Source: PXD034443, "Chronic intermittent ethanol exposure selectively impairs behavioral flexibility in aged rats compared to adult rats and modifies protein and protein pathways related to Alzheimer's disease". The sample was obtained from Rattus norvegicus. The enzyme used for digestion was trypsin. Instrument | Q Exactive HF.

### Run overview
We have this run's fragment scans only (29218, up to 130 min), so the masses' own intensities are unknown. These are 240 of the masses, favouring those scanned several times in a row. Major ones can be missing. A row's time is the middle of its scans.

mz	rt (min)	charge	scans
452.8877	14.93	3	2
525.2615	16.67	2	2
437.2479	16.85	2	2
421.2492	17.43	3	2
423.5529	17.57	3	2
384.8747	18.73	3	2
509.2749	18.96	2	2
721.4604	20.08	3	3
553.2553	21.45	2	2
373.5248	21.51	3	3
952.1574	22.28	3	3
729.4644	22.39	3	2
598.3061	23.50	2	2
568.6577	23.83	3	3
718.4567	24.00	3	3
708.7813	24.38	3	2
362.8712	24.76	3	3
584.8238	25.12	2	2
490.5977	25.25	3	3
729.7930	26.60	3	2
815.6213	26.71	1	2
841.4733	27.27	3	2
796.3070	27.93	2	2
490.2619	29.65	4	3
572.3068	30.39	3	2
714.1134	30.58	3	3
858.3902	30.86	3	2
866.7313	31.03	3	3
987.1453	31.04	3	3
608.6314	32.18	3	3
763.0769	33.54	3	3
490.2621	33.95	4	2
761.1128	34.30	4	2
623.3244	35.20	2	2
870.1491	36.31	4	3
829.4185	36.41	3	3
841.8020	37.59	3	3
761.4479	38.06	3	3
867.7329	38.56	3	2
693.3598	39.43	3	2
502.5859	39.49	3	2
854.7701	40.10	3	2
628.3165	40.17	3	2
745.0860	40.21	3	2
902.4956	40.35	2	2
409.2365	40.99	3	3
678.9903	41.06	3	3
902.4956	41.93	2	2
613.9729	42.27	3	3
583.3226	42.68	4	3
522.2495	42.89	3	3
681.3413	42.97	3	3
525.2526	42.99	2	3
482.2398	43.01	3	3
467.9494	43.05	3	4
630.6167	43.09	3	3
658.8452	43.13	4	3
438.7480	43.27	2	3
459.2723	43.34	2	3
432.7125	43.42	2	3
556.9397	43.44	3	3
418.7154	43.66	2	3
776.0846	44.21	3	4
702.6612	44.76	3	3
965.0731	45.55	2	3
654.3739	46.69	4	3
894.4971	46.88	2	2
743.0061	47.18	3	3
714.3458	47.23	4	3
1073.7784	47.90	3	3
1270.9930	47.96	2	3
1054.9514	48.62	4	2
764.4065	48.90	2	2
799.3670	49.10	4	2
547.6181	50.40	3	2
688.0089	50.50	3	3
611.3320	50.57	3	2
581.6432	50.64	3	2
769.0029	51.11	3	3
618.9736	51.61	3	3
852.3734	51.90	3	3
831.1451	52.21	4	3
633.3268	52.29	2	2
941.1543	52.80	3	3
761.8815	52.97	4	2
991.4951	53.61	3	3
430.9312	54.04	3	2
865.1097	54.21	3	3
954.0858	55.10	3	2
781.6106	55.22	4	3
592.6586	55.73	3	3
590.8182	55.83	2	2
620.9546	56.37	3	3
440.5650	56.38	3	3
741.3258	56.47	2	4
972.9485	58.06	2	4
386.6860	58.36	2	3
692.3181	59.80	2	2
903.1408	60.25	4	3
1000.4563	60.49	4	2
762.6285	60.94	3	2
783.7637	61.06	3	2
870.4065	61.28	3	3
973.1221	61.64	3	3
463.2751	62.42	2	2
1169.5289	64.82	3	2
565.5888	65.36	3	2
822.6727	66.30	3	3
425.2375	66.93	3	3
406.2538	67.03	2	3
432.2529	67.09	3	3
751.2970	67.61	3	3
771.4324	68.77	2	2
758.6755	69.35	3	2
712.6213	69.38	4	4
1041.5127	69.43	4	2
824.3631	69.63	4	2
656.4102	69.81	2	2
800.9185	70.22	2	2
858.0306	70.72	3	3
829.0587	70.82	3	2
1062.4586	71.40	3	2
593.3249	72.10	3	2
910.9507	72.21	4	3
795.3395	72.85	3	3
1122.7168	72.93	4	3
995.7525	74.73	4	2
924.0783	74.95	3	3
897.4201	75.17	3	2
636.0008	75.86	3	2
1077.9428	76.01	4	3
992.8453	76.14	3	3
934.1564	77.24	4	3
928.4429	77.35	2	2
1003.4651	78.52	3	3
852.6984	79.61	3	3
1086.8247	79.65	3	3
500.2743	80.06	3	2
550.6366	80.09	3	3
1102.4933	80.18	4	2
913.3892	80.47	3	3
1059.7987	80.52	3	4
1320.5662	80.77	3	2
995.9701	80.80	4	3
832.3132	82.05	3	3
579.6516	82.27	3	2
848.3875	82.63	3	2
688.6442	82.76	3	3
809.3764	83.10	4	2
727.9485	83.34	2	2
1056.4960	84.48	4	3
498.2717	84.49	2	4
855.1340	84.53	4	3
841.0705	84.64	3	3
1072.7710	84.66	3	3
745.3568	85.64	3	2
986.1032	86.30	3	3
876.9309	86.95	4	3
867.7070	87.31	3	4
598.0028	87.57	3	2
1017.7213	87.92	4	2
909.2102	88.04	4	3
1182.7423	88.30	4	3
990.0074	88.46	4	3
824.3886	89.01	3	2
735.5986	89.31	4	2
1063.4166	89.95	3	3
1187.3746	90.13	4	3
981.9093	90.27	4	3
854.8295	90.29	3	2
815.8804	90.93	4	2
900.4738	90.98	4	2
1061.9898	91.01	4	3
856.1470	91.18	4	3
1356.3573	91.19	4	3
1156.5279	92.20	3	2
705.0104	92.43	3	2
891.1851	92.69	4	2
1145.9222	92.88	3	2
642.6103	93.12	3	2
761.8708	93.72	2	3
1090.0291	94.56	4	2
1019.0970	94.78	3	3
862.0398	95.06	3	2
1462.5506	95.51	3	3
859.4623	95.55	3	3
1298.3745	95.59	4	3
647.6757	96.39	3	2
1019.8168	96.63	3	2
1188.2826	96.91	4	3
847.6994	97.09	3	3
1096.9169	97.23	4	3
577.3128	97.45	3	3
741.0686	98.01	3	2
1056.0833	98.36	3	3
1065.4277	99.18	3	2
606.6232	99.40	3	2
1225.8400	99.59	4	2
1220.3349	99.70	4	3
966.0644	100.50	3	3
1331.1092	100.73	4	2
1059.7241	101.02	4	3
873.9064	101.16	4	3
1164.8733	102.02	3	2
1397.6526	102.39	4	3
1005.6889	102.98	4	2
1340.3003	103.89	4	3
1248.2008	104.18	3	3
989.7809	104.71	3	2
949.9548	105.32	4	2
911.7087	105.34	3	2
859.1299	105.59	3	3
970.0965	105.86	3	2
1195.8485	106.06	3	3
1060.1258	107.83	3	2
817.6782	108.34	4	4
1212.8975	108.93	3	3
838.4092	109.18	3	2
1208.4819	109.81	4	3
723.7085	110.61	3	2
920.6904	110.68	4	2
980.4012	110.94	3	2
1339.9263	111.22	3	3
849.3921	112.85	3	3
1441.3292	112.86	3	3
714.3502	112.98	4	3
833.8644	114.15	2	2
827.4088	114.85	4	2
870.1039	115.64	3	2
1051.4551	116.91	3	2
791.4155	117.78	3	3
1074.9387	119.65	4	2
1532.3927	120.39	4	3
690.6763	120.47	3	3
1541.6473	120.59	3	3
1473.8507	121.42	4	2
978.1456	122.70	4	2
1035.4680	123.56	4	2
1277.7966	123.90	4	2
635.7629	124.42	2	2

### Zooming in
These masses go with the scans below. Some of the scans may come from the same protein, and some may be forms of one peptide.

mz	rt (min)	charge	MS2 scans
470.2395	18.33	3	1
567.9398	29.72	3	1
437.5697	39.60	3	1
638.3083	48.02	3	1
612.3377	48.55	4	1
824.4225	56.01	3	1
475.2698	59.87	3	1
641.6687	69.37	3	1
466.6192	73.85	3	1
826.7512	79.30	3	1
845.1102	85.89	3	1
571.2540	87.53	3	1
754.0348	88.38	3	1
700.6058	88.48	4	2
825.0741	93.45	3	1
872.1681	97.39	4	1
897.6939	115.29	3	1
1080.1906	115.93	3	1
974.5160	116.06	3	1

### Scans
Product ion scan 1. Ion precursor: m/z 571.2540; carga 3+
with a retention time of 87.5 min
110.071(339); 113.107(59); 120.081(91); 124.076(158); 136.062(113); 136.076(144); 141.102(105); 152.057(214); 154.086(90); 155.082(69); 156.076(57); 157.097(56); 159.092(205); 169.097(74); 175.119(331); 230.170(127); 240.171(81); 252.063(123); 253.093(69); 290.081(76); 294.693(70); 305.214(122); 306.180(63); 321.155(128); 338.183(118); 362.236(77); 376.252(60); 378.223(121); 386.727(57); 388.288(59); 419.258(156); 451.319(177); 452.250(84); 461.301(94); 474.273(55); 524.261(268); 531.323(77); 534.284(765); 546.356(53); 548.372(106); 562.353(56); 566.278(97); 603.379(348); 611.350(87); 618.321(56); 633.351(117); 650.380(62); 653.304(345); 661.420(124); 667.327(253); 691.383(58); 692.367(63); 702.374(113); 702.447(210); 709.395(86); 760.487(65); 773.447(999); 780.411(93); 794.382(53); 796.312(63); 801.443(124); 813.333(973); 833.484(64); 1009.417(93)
Candidate sequences:
* [TMTpro]-GGDVS[Phospho]VC[Carbamidomethyl]EWYR - 99%
Peak identities:
mz,ion
175.12,y1
338.18,y2
524.26,y3
653.30,y4
813.33,y5
362.24,b1
419.26,b2
534.28,b3
633.35,b4
321.16,y2-NH3
796.31,y5-NH3
702.37,b5-H3PO4
801.44,b6-H3PO4
136.08,immonium Y
159.09,immonium W
305.21,intact tag

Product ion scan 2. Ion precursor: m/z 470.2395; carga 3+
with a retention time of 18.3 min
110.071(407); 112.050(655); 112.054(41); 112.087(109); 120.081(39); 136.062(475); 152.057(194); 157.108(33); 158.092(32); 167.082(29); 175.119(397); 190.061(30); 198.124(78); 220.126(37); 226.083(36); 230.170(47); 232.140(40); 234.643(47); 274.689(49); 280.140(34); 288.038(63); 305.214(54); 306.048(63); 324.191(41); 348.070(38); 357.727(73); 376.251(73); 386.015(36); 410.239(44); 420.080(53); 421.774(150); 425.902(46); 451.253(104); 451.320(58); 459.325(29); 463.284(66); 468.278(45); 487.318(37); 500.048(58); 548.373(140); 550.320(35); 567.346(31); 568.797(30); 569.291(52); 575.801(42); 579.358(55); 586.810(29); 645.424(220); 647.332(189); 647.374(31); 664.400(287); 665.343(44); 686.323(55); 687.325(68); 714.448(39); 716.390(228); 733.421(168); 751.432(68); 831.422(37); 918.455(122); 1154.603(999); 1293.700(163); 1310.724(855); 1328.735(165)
Candidate sequences:
* [TMTpro]-ASDS[Phospho]PVHRR - 95%
Peak identities:
mz,ion
175.12,y1
468.28,y3
234.64,y3++
567.35,y4
664.40,y5
376.25,b1
463.28,b2
157.11,y1-H2O
158.09,y1-NH3
451.25,y3-NH3
647.37,y5-NH3
324.19,y5-NH3++
733.42,y6-H3PO4
647.33,b4-H3PO4
550.32,a3
110.07,immonium H
112.09,immonium R-NH3
305.21,intact tag

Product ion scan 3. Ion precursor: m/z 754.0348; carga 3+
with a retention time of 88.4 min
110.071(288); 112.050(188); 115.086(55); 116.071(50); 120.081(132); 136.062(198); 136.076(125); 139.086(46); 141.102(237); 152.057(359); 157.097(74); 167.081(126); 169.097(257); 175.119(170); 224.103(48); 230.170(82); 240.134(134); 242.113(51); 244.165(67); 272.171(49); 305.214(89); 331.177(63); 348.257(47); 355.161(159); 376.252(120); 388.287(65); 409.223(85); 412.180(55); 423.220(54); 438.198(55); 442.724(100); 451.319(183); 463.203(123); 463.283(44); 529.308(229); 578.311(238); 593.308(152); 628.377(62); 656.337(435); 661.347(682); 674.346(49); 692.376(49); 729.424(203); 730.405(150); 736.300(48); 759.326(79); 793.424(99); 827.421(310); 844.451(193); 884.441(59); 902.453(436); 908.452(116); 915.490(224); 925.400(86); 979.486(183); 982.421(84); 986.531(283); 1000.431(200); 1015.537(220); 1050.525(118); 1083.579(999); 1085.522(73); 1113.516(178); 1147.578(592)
Candidate sequences:
* [TMTpro]-ASDT[Phospho]PSGLPAADTVGITM[Oxidation]R - 99%
Peak identities:
mz,ion
175.12,y1
593.31,y5
692.38,y6
793.42,y7
908.45,y8
979.49,y9
1050.53,y10
1147.58,y11
376.25,b1
463.28,b2
578.31,b3
759.33,b4
1000.43,b7
1113.52,b8
529.31,y5-CH4SO
628.38,y6-CH4SO
729.42,y7-CH4SO
844.45,y8-CH4SO
915.49,y9-CH4SO
986.53,y10-CH4SO
1083.58,y11-CH4SO
661.35,b4-H3PO4
925.40,b6-H2O
902.45,b7-H3PO4
982.42,b7-H2O
1015.54,b8-H3PO4
348.26,a1
1085.52,a8
224.10,int PSG-H2O
240.13,int PAA
242.11,int PSG
355.16,int PAAD
305.21,intact tag

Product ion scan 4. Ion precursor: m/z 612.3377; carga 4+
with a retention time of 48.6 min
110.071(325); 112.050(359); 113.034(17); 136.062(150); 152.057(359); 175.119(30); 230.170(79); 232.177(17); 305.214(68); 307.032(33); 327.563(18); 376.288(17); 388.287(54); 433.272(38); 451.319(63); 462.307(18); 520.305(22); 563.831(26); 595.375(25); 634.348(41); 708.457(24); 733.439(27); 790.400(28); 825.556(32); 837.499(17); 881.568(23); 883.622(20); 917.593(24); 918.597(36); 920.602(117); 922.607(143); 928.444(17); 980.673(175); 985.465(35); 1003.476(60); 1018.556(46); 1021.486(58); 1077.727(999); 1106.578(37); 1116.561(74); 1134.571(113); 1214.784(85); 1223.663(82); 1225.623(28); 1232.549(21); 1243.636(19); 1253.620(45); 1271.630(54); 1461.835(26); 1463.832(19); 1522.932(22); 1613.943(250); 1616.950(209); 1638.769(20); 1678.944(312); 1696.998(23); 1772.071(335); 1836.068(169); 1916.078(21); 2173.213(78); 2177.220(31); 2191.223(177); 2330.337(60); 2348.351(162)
Candidate sequences:
* [TMTpro]-QSNS[Phospho]SSSGLHPPK[TMTpro]K[TMTpro] - 30%
* [TMTpro]-QSNSS[Phospho]SSGLHPPK[TMTpro]K[TMTpro] - 25%
* [TMTpro]-QSNSSSS[Phospho]GLHPPK[TMTpro]K[TMTpro] - 25%
* [TMTpro]-QSNSSS[Phospho]SGLHPPK[TMTpro]K[TMTpro] - 15%
Peak identities, assuming the first:
mz,ion
451.32,y1
883.62,y2
980.67,y3
327.56,y3+++
1077.73,y4
1214.78,y5
433.27,b1
520.31,b2
634.35,b3
1232.55,b9
1916.08,y13-H3PO4
790.40,b5-H3PO4
1021.49,b8-H3PO4
1134.57,b9-H3PO4
1271.63,b10-H3PO4
1223.66,prec++
110.07,immonium H
305.21,intact tag

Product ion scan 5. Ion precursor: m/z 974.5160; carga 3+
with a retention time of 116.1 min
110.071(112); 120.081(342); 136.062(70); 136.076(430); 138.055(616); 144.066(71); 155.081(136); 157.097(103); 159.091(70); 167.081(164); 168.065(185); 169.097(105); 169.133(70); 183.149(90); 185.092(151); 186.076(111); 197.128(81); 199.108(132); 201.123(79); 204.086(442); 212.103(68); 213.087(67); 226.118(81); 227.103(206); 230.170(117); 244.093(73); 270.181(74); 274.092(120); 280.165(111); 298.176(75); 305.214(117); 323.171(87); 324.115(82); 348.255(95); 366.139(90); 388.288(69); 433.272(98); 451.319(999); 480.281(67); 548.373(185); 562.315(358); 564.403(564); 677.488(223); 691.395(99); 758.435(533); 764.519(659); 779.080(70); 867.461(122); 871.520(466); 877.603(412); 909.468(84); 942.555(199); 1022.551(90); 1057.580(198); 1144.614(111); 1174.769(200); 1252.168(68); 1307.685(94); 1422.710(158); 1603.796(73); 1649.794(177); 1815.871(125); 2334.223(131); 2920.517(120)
Candidate sequences:
* [TMTpro]-QEPVIADSYN[Deamidated]GS[Phospho]TPSILSLIK[TMTpro] - 90%
Peak identities:
mz,ion
451.32,y1
564.40,y2
677.49,y3
764.52,y4
877.60,y5
1174.77,y8
433.27,b1
562.32,b2
758.44,b4
871.52,b5
942.56,b6
1057.58,b7
1144.61,b8
1307.69,b9
1422.71,b10
1649.79,b13-H3PO4
157.10,int PS-CO
167.08,int PS-H2O
169.13,int PV-CO
185.09,int PS
197.13,int PV
199.11,int TP
201.12,int SI
227.10,int EP
280.17,int PSI-H2O
298.18,int PSI
136.08,immonium Y
305.21,intact tag

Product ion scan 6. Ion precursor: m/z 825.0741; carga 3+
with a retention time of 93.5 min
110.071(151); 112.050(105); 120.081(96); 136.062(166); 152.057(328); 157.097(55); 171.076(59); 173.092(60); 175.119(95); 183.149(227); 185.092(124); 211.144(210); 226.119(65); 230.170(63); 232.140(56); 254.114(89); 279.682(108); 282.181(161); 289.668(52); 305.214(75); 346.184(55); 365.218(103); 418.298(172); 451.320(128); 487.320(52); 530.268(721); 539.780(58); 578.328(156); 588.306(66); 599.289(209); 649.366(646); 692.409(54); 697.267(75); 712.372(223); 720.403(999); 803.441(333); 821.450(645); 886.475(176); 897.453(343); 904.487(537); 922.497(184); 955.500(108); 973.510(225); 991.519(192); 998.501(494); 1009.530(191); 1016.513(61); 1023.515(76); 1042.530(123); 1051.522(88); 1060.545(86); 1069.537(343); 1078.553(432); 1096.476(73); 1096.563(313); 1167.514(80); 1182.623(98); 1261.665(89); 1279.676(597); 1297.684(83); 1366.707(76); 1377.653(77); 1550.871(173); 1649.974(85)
Candidate sequences:
* [TMTpro]-LC[Carbamidomethyl]AATTSSPLATANLS[Phospho]PSNGR - 99%
Peak identities:
mz,ion
175.12,y1
232.14,y2
346.18,y3
530.27,y5
697.27,y6
1096.48,y10
1167.51,y11
1377.65,y13
418.30,b1
578.33,b2
649.37,b3
720.40,b4
821.45,b5
922.50,b6
1009.53,b7
1096.56,b8
599.29,y6-H3PO4
712.37,y7-H3PO4
897.45,y9-H3PO4
998.50,y10-H3PO4
1069.54,y11-H3PO4
1182.62,y12-H3PO4
1279.68,y13-H3PO4
1366.71,y14-H3PO4
803.44,b5-H2O
904.49,b6-H2O
991.52,b7-H2O
1078.55,b8-H2O
692.41,a4
157.10,int SP-CO
173.09,int AT
183.15,int PL-CO
185.09,int SP
211.14,int PL
282.18,int PLA
305.21,intact tag

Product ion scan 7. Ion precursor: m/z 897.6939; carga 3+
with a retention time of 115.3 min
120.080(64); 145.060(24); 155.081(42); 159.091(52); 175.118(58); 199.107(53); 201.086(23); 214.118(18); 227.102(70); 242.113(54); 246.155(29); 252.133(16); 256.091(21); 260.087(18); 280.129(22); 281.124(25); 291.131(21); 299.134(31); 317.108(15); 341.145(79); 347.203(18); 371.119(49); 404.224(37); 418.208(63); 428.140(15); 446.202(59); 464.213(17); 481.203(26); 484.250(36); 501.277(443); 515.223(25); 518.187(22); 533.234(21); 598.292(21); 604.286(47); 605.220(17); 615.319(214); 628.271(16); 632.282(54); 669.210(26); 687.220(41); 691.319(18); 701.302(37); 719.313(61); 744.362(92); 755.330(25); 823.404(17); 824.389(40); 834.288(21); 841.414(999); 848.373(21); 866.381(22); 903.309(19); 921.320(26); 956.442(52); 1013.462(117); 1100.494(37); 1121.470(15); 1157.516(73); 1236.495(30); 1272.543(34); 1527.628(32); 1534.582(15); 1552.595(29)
Candidate sequences:
* [Acetyl]-ASPGSGFWSFGS[Phospho]EDGSGDPENPGTAR - 50%
* [Acetyl]-ASPGSGFWS[Phospho]FGSEDGSGDPENPGTAR - 20%
* [Acetyl]-ASPGS[Phospho]GFWSFGSEDGSGDPENPGTAR - 20%
* [Acetyl]-AS[Phospho]PGSGFWSFGSEDGSGDPENPGTAR - 5%
Peak identities, assuming the first:
mz,ion
175.12,y1
246.16,y2
347.20,y3
404.22,y4
501.28,y5
615.32,y6
744.36,y7
841.41,y8
956.44,y9
1013.46,y10
1100.49,y11
1157.52,y12
1272.54,y13
701.30,y14++
201.09,b2
484.25,y5-NH3
598.29,y6-NH3
823.40,y8-H2O
824.39,y8-NH3
1527.63,y16-H3PO4
280.13,b3-H2O
481.20,b6-H2O
628.27,b7-H2O
145.06,int GS
155.08,int PG
199.11,int PE-CO
227.10,int PE
242.11,int SPG
260.09,int DGS
299.13,int PGSG
317.11,int DGSG
341.15,int PEN
446.20,int PGSGF
632.28,int PGSGFW
120.08,immonium F
159.09,immonium W

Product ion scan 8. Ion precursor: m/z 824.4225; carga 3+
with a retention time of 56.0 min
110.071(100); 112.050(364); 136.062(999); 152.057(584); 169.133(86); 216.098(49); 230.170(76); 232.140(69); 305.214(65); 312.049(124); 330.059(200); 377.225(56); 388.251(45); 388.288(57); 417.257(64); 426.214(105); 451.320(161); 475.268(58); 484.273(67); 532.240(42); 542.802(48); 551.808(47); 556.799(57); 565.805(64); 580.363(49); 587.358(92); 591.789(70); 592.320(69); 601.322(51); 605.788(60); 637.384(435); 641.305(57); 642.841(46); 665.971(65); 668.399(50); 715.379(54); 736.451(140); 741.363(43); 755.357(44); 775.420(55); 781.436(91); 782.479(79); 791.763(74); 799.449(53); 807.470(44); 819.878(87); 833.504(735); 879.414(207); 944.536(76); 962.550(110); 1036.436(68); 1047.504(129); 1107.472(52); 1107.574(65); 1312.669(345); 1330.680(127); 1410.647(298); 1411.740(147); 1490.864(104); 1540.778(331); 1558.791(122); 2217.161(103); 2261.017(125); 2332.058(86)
Candidate sequences:
* [TMTpro]-RGS[Phospho]GHPAYAEVEPVGEK[TMTpro] - 99%
Peak identities:
mz,ion
451.32,y1
580.36,y2
637.38,y3
736.45,y4
833.50,y5
417.26,y5++
962.55,y6
879.41,b5
1047.50,b7
605.79,b8++
641.31,b9++
1410.65,b10
755.36,b11++
819.88,b12++
944.54,y6-H2O
587.36,b3-H3PO4
781.44,b5-H3PO4
475.27,b7-H3PO4++
556.80,b8-H3PO4++
592.32,b9-H3PO4++
1312.67,b10-H3PO4
1411.74,b11-H3PO4
1540.78,b12-H3PO4
791.76,prec-H3PO4+++
532.24,int PAYAE
110.07,immonium H
305.21,intact tag

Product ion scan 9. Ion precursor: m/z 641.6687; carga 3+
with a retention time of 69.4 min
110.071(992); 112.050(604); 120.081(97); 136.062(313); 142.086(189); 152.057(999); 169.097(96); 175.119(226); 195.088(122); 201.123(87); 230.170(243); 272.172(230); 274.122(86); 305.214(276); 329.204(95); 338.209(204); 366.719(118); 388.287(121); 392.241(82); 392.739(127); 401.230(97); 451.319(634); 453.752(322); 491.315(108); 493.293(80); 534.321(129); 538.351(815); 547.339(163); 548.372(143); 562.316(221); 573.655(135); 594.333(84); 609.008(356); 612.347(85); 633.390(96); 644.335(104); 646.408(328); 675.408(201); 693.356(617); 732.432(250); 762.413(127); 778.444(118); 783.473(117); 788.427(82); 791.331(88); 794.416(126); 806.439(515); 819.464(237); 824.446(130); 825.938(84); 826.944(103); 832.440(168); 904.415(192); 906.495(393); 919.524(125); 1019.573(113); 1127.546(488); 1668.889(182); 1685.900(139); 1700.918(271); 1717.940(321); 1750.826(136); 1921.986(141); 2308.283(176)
Candidate sequences:
* [TMTpro]-STS[Phospho]MLISSGHSK[TMTpro] - 98%
Peak identities:
mz,ion
451.32,y1
538.35,y2
675.41,y3
338.21,y3++
732.43,y4
366.72,y4++
819.46,y5
906.50,y6
453.75,y6++
1019.57,y7
493.29,b2
791.33,b4
904.42,b5
329.20,y3-H2O++
401.23,y5-H2O++
562.32,b3-H3PO4
693.36,b4-H3PO4
806.44,b5-H3PO4
919.52,b6-H3PO4
644.34,b10-H3PO4++
609.01,prec-H3PO4+++
195.09,int GH
201.12,int IS
110.07,immonium H
305.21,intact tag

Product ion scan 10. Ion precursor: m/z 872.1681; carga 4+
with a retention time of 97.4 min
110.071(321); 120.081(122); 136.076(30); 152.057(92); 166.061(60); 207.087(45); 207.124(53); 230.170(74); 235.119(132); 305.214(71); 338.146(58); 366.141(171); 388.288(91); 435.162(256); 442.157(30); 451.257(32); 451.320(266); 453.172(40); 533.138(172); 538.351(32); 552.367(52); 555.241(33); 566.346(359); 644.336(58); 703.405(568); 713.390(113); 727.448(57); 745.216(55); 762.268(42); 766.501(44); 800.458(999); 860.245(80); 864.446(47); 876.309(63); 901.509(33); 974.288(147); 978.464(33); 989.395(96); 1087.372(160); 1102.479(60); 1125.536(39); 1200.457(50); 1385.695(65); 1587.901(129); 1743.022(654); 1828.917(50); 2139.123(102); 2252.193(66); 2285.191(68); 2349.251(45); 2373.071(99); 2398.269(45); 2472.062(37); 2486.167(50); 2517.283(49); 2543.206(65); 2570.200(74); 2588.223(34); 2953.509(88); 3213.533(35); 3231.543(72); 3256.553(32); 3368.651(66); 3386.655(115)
Candidate sequences:
* [Acetyl]-GEHS[Phospho]PDDNIIFFK[TMTpro]GEEDDLTPHDK[TMTpro] - 99%
Peak identities:
mz,ion
451.32,y1
566.35,y2
703.41,y3
800.46,y4
901.51,y5
451.26,y5++
2139.12,y13
2953.51,y20
366.14,b3
533.14,b4
745.22,b6
860.25,b7
974.29,b8
1087.37,b9
1200.46,b10
2472.06,b18
435.16,b4-H3PO4
762.27,b7-H3PO4
876.31,b8-H3PO4
989.40,b9-H3PO4
1102.48,b10-H3PO4
1828.92,b13-H3PO4
2588.22,b20-H3PO4
338.15,a3
207.12,int PH-CO
235.12,int PH
442.16,int PDDN
555.24,int PDDNI
727.45,int FFK[TMTpro]
110.07,immonium H
120.08,immonium F
305.21,intact tag

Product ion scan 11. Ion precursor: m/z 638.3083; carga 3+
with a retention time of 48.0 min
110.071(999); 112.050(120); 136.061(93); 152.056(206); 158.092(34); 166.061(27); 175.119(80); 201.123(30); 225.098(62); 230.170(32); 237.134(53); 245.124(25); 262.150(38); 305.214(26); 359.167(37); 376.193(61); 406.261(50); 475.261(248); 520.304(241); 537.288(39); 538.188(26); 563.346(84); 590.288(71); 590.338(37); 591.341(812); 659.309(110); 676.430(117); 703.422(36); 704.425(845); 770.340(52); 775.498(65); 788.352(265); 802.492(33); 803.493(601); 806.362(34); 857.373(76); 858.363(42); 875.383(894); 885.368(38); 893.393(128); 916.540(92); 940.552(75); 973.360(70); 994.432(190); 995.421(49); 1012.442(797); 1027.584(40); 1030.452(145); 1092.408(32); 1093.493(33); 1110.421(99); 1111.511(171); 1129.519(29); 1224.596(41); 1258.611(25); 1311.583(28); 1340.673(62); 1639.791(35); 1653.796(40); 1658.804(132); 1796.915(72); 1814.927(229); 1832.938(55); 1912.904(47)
Candidate sequences:
* [TMTpro]-TNALVHSES[Phospho]DVNSR - 98%
Peak identities:
mz,ion
175.12,y1
262.15,y2
376.19,y3
475.26,y4
590.29,y5
973.36,y8
1110.42,y9
406.26,b1
520.30,b2
591.34,b3
704.43,b4
803.49,b5
940.55,b6
1027.58,b7
158.09,y1-NH3
245.12,y2-NH3
359.17,y3-NH3
659.31,y6-H3PO4
788.35,y7-H3PO4
875.38,y8-H3PO4
1012.44,y9-H3PO4
1092.41,y9-H2O
1111.51,y10-H3PO4
1224.60,y11-H3PO4
1340.67,b10-H3PO4
563.35,a3
676.43,a4
775.50,a5
1912.90,prec
225.10,int HS
237.13,int VH
110.07,immonium H
305.21,intact tag

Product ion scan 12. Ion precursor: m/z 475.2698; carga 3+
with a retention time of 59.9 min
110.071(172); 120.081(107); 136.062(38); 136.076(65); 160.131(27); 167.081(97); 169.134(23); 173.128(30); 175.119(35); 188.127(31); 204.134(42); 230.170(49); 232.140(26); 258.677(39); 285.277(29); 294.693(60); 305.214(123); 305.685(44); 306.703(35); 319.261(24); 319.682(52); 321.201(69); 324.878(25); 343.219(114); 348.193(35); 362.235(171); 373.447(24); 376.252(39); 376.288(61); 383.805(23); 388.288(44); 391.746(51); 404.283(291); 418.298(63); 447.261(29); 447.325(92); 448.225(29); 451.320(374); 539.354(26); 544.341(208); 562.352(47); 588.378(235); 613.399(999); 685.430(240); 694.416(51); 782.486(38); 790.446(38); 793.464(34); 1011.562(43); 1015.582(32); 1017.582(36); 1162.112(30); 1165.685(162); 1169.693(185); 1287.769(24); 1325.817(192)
Candidate sequences:
* [TMTpro]-GLS[Phospho]PPHK[TMTpro] - 99%
Peak identities:
mz,ion
451.32,y1
588.38,y2
294.69,y2++
685.43,y3
343.22,y3++
782.49,y4
391.75,y4++
362.24,b1
544.34,b3-H3PO4
447.33,a2
110.07,immonium H
305.21,intact tag

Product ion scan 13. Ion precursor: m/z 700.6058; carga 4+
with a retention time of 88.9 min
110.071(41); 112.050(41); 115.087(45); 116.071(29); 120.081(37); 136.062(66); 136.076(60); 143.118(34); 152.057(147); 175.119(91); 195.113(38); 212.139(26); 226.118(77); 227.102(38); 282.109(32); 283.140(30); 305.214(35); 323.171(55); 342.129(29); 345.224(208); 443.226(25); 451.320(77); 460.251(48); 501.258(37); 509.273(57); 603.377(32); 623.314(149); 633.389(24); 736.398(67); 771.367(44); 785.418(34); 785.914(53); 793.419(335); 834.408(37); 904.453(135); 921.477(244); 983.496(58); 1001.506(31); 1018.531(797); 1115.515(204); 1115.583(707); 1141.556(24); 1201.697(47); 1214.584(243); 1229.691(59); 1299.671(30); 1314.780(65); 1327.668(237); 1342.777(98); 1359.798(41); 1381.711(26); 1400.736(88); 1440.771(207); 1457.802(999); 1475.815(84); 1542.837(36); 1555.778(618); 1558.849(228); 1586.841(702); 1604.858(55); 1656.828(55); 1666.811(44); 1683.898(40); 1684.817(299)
Candidate sequences:
* [TMTpro]-SRS[Phospho]ERDVLLDEPPQGLYDAVR - 50%
* [TMTpro]-S[Phospho]RSERDVLLDEPPQGLYDAVR - 50%
Peak identities, assuming the first:
mz,ion
175.12,y1
345.22,y3
460.25,y4
623.31,y5
736.40,y6
793.42,y7
921.48,y8
1018.53,y9
1115.58,y10
1115.52,b6
1214.58,b7
1327.67,b8
443.23,b8+++
1555.78,b10
1684.82,b11
904.45,y8-NH3
1001.51,y9-NH3
501.26,y9-NH3++
509.27,b6-H3PO4++
1229.69,b8-H3PO4
1342.78,b9-H3PO4
1457.80,b10-H3PO4
1586.84,b11-H3PO4
1666.81,b11-H2O
834.41,b11-NH3++
1683.90,b12-H3PO4
1299.67,a8
1656.83,a11
195.11,int PP
226.12,int PQ
227.10,int EP
283.14,int PQG
323.17,int PPQ
342.13,int DEP
136.08,immonium Y
305.21,intact tag

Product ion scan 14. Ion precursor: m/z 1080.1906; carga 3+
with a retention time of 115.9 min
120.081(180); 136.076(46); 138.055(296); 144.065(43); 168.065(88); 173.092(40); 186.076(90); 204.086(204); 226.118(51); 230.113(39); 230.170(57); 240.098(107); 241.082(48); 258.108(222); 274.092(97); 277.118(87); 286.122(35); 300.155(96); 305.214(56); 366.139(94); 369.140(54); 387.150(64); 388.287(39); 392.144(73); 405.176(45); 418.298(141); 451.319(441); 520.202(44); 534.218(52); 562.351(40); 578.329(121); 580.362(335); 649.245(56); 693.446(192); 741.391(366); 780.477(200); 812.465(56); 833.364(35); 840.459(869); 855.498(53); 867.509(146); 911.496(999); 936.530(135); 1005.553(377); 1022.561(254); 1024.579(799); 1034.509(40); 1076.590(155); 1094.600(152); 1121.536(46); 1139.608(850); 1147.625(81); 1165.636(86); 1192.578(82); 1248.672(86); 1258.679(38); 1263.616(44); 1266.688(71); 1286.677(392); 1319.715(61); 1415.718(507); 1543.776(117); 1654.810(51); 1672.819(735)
Candidate sequences:
* [TMTpro]-LC[Carbamidomethyl]YVALDFEQEMATAASS[Phospho]SSLEK[TMTpro] - 95%
Peak identities:
mz,ion
451.32,y1
580.36,y2
693.45,y3
780.48,y4
867.51,y5
1034.51,y6
1121.54,y7
1192.58,y8
1263.62,y9
418.30,b1
578.33,b2
741.39,b3
840.46,b4
911.50,b5
1024.58,b6
1139.61,b7
1286.68,b8
1415.72,b9
1543.78,b10
1672.82,b11
562.35,y2-H2O
936.53,y6-H3PO4
1094.60,y8-H3PO4
1165.64,y9-H3PO4
1266.69,y10-H3PO4
1654.81,b11-H2O
812.47,a4
1258.68,a8
173.09,int AT
230.11,int AAS
240.10,int EQ-H2O
258.11,int EQ
277.12,int FE
300.16,int ALD
369.14,int EQE-H2O
387.15,int EQE
392.14,int DFE
405.18,int FEQ
520.20,int DFEQ
534.22,int FEQE
120.08,immonium F
136.08,immonium Y
305.21,intact tag

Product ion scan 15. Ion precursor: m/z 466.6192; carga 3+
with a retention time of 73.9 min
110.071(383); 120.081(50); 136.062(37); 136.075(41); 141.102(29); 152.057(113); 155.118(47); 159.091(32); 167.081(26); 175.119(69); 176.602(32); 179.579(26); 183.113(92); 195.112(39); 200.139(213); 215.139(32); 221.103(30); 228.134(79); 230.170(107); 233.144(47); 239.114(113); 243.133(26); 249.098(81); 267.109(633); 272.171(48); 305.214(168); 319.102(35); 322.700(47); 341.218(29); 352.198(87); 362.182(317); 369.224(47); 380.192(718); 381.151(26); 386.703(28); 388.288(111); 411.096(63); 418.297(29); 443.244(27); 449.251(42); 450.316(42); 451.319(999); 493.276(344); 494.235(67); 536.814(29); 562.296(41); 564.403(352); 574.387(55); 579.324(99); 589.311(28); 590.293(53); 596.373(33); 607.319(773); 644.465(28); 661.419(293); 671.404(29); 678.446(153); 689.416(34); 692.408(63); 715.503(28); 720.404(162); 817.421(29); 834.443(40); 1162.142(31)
Candidate sequences:
* HEIININLK[TMTpro] - 99%
Peak identities:
mz,ion
451.32,y1
564.40,y2
678.45,y3
267.11,b2
380.19,b3
493.28,b4
607.32,b5
720.40,b6
834.44,b7
661.42,y3-NH3
249.10,b2-H2O
362.18,b3-H2O
589.31,b5-H2O
590.29,b5-NH3
817.42,b7-NH3
239.11,a2
352.20,a3
579.32,a5
692.41,a6
200.14,int IN-CO
215.14,int EI-CO
228.13,int IN
243.13,int EI
341.22,int IIN
110.07,immonium H
305.21,intact tag

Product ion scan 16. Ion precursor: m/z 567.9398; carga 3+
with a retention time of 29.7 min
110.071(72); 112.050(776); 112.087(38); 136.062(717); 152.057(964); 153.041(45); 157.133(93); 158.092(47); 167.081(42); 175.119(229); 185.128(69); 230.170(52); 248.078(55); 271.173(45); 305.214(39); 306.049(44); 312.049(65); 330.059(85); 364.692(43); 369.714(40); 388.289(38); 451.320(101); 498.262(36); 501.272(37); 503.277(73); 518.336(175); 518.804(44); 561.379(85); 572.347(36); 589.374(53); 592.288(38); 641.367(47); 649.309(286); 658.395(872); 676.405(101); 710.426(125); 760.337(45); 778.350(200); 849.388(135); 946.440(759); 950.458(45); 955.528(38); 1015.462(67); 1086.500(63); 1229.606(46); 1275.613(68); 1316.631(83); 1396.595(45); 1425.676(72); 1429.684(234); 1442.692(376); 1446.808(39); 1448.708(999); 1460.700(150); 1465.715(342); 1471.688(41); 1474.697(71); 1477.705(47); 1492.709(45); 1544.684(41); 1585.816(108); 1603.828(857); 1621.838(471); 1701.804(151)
Candidate sequences:
* [TMTpro]-GRAS[Phospho]PAEGGC[Carbamidomethyl]SIR - 99%
Peak identities:
mz,ion
175.12,y1
592.29,y5
649.31,y6
778.35,y7
849.39,y8
946.44,y9
518.34,b2
589.37,b3
158.09,y1-NH3
271.17,y2-NH3
760.34,y7-H2O
1015.46,y10-H3PO4
1086.50,y11-H3PO4
572.35,b3-NH3
658.40,b4-H3PO4
955.53,b7-H3PO4
1229.61,b10-H3PO4
1316.63,b11-H3PO4
1396.60,b11-H2O
561.38,a3
1701.80,prec
112.09,immonium R-NH3
305.21,intact tag

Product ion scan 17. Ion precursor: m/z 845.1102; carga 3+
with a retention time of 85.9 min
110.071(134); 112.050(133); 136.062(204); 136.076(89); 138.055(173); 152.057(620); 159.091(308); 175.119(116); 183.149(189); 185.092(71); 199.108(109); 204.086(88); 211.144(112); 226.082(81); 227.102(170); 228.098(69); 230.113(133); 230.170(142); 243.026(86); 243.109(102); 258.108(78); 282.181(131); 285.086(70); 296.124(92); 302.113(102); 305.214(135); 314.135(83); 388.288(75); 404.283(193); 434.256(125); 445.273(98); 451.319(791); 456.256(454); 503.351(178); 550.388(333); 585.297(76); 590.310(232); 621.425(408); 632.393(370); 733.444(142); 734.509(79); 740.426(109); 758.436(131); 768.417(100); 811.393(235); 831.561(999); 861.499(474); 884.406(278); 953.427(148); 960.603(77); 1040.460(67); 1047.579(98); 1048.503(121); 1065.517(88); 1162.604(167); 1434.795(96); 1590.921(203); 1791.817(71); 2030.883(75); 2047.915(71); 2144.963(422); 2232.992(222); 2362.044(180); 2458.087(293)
Candidate sequences:
* [TMTpro]-ESS[Phospho]PVSSSSVNQEPLAVK[TMTpro] - 80%
* [TMTpro]-ES[Phospho]SPVSSSSVNQEPLAVK[TMTpro] - 15%
Peak identities, assuming the first:
mz,ion
451.32,y1
550.39,y2
621.43,y3
734.51,y4
831.56,y5
960.60,y6
434.26,b1
884.41,b5
590.31,b3-H3PO4
953.43,b6-H2O
1040.46,b7-H2O
282.18,int PLA
305.21,intact tag

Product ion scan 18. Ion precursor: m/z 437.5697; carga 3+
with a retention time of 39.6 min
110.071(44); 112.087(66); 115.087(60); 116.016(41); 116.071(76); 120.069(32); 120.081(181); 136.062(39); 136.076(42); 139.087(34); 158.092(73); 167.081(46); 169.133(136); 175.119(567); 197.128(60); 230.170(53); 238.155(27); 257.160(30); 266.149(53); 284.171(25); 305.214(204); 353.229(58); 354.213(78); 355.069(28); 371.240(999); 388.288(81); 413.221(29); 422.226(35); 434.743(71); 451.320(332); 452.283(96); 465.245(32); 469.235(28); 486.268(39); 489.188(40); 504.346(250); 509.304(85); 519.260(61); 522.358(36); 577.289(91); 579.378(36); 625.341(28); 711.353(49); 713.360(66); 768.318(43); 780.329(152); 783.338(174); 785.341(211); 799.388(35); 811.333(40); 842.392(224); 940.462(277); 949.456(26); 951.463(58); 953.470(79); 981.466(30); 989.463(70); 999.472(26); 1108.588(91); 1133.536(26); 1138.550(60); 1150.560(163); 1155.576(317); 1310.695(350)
Candidate sequences:
* [TMTpro]-FGC[Carbamidomethyl]RDPVR - 99%
Peak identities:
mz,ion
175.12,y1
371.24,y3
486.27,y4
452.28,b1
509.30,b2
413.22,b4++
940.46,b5
519.26,b6++
158.09,y1-NH3
257.16,y2-NH3
353.23,y3-H2O
354.21,y3-NH3
469.24,y4-NH3
625.34,y5-NH3
842.39,y7-NH3
1310.70,prec
489.19,int GC[Carbamidomethyl]RD
112.09,immonium R-NH3
120.08,immonium F
305.21,intact tag

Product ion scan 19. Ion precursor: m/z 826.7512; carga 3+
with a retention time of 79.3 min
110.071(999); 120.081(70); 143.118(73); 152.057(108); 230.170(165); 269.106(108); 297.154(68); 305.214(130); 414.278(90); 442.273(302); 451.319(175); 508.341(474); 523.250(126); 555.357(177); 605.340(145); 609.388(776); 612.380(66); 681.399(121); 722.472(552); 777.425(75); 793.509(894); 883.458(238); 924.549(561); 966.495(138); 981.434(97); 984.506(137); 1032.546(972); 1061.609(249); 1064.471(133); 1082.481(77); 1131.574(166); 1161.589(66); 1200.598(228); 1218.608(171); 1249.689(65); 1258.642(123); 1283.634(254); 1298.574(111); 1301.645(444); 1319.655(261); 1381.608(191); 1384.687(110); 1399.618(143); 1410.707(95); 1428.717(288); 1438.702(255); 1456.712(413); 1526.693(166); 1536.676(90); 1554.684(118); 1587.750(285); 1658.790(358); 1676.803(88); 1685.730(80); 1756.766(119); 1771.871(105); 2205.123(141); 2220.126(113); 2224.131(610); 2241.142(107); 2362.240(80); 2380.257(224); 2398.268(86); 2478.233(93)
Candidate sequences:
* [TMTpro]-HLGS[Phospho]SDTFSTHMALTGK[TMTpro] - 75%
* [TMTpro]-HLGSS[Phospho]DTFSTHMALTGK[TMTpro] - 25%
Peak identities, assuming the first:
mz,ion
451.32,y1
508.34,y2
609.39,y3
722.47,y4
793.51,y5
924.55,y6
1061.61,y7
1249.69,y9
442.27,b1
555.36,b2
612.38,b3
981.43,b6
1082.48,b7
1554.68,b11
1685.73,b12
1756.77,b13
681.40,b4-H3PO4
883.46,b6-H3PO4
984.51,b7-H3PO4
1064.47,b7-H2O
1131.57,b8-H3PO4
1218.61,b9-H3PO4
1298.57,b9-H2O
1319.66,b10-H3PO4
1399.62,b10-H2O
1456.71,b11-H3PO4
1536.68,b11-H2O
1587.75,b12-H3PO4
1658.79,b13-H3PO4
1771.87,b14-H3PO4
414.28,a1
1526.69,a11
2478.23,prec
269.11,int HM
110.07,immonium H
120.08,immonium F
305.21,intact tag

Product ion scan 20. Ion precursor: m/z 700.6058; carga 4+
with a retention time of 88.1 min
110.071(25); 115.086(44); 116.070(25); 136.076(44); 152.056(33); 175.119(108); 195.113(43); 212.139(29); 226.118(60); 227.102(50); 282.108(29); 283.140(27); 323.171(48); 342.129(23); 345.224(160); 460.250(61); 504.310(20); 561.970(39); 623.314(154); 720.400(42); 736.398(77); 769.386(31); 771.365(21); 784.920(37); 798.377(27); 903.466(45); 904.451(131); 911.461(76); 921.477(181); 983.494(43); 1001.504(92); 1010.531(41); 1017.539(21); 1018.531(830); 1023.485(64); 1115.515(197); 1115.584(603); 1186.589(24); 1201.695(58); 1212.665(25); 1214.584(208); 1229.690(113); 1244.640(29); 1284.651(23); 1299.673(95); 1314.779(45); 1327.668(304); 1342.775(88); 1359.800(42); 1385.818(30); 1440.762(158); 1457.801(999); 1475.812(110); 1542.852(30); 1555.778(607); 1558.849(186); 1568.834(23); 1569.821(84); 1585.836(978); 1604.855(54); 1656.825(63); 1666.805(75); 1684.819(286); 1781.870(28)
Candidate sequences:
* [TMTpro]-SRS[Phospho]ERDVLLDEPPQGLYDAVR - 50%
* [TMTpro]-S[Phospho]RSERDVLLDEPPQGLYDAVR - 50%
Peak identities, assuming the first:
mz,ion
175.12,y1
345.22,y3
460.25,y4
623.31,y5
736.40,y6
921.48,y8
1018.53,y9
1115.58,y10
1115.52,b6
1214.58,b7
1327.67,b8
1440.76,b9
1555.78,b10
1684.82,b11
1781.87,b12
903.47,y8-H2O
904.45,y8-NH3
1001.50,y9-NH3
1017.54,b6-H3PO4
1229.69,b8-H3PO4
1342.78,b9-H3PO4
1457.80,b10-H3PO4
769.39,b10-H2O++
1666.81,b11-H2O
1186.59,a7
1299.67,a8
1656.83,a11
195.11,int PP
226.12,int PQ
227.10,int EP
283.14,int PQG
323.17,int PPQ
342.13,int DEP
136.08,immonium Y

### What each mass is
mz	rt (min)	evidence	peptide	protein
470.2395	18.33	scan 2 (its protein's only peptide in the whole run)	[TMTpro]-ASDS[Phospho]PVHRR	Plpp6 (rests on one peptide)
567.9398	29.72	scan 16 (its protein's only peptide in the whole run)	[TMTpro]-GRAS[Phospho]PAEGGC[Carbamidomethyl]SIR	Snap47 (rests on one peptide)
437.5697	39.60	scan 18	[TMTpro]-FGC[Carbamidomethyl]RDPVR	Pygb (or a close relative)
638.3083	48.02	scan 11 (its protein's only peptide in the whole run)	[TMTpro]-TNALVHSES[Phospho]DVNSR	Gabra4 (rests on one peptide)
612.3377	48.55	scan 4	[TMTpro]-QSNS[Phospho]SSSGLHPPK[TMTpro]K[TMTpro] (site uncertain)	Dmxl1
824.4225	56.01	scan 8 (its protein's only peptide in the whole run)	[TMTpro]-RGS[Phospho]GHPAYAEVEPVGEK[TMTpro]	Plxdc2 (rests on one peptide)
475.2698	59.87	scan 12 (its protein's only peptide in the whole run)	[TMTpro]-GLS[Phospho]PPHK[TMTpro]	Macrod2 (rests on one peptide)
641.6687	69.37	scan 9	[TMTpro]-STS[Phospho]MLISSGHSK[TMTpro]	Dmxl1
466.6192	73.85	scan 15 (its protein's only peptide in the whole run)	HEIININLK[TMTpro]	Gsto1 (or a close relative) (rests on one peptide)
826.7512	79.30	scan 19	[TMTpro]-HLGS[Phospho]SDTFSTHMALTGK[TMTpro] (site uncertain)	Dmxl1
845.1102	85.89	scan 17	[TMTpro]-ESS[Phospho]PVSSSSVNQEPLAVK[TMTpro] (site uncertain)	Dmxl1
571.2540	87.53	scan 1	[TMTpro]-GGDVS[Phospho]VC[Carbamidomethyl]EWYR	Cox6b1
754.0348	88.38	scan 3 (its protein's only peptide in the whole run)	[TMTpro]-ASDT[Phospho]PSGLPAADTVGITM[Oxidation]R	Rpap1 (rests on one peptide)
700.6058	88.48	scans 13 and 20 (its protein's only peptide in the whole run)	[TMTpro]-SRS[Phospho]ERDVLLDEPPQGLYDAVR (site uncertain)	Slc18a3 (rests on one peptide)
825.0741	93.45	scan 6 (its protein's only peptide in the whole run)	[TMTpro]-LC[Carbamidomethyl]AATTSSPLATANLS[Phospho]PSNGR	Trex1 (rests on one peptide)
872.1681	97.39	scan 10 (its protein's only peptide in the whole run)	[Acetyl]-GEHS[Phospho]PDDNIIFFK[TMTpro]GEEDDLTPHDK[TMTpro]	Mtf1 (rests on one peptide)
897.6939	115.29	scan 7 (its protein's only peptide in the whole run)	[Acetyl]-ASPGSGFWSFGS[Phospho]EDGSGDPENPGTAR (site uncertain)	Gad2 (rests on one peptide)
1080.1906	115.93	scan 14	[TMTpro]-LC[Carbamidomethyl]YVALDFEQEMATAASS[Phospho]SSLEK[TMTpro]	Actb (or a close relative)
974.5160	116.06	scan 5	[TMTpro]-QEPVIADSYN[Deamidated]GS[Phospho]TPSILSLIK[TMTpro]	Dmxl1

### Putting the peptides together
- Scans 4, 5, 9, 17 and 19: 5 peptides of DmX-like protein 1 (Dmxl1, A0A8I5ZU67). These scans cover residues 572-583, 1246-1280, 1828-1844 and 2432-2449 of its 3064 residues.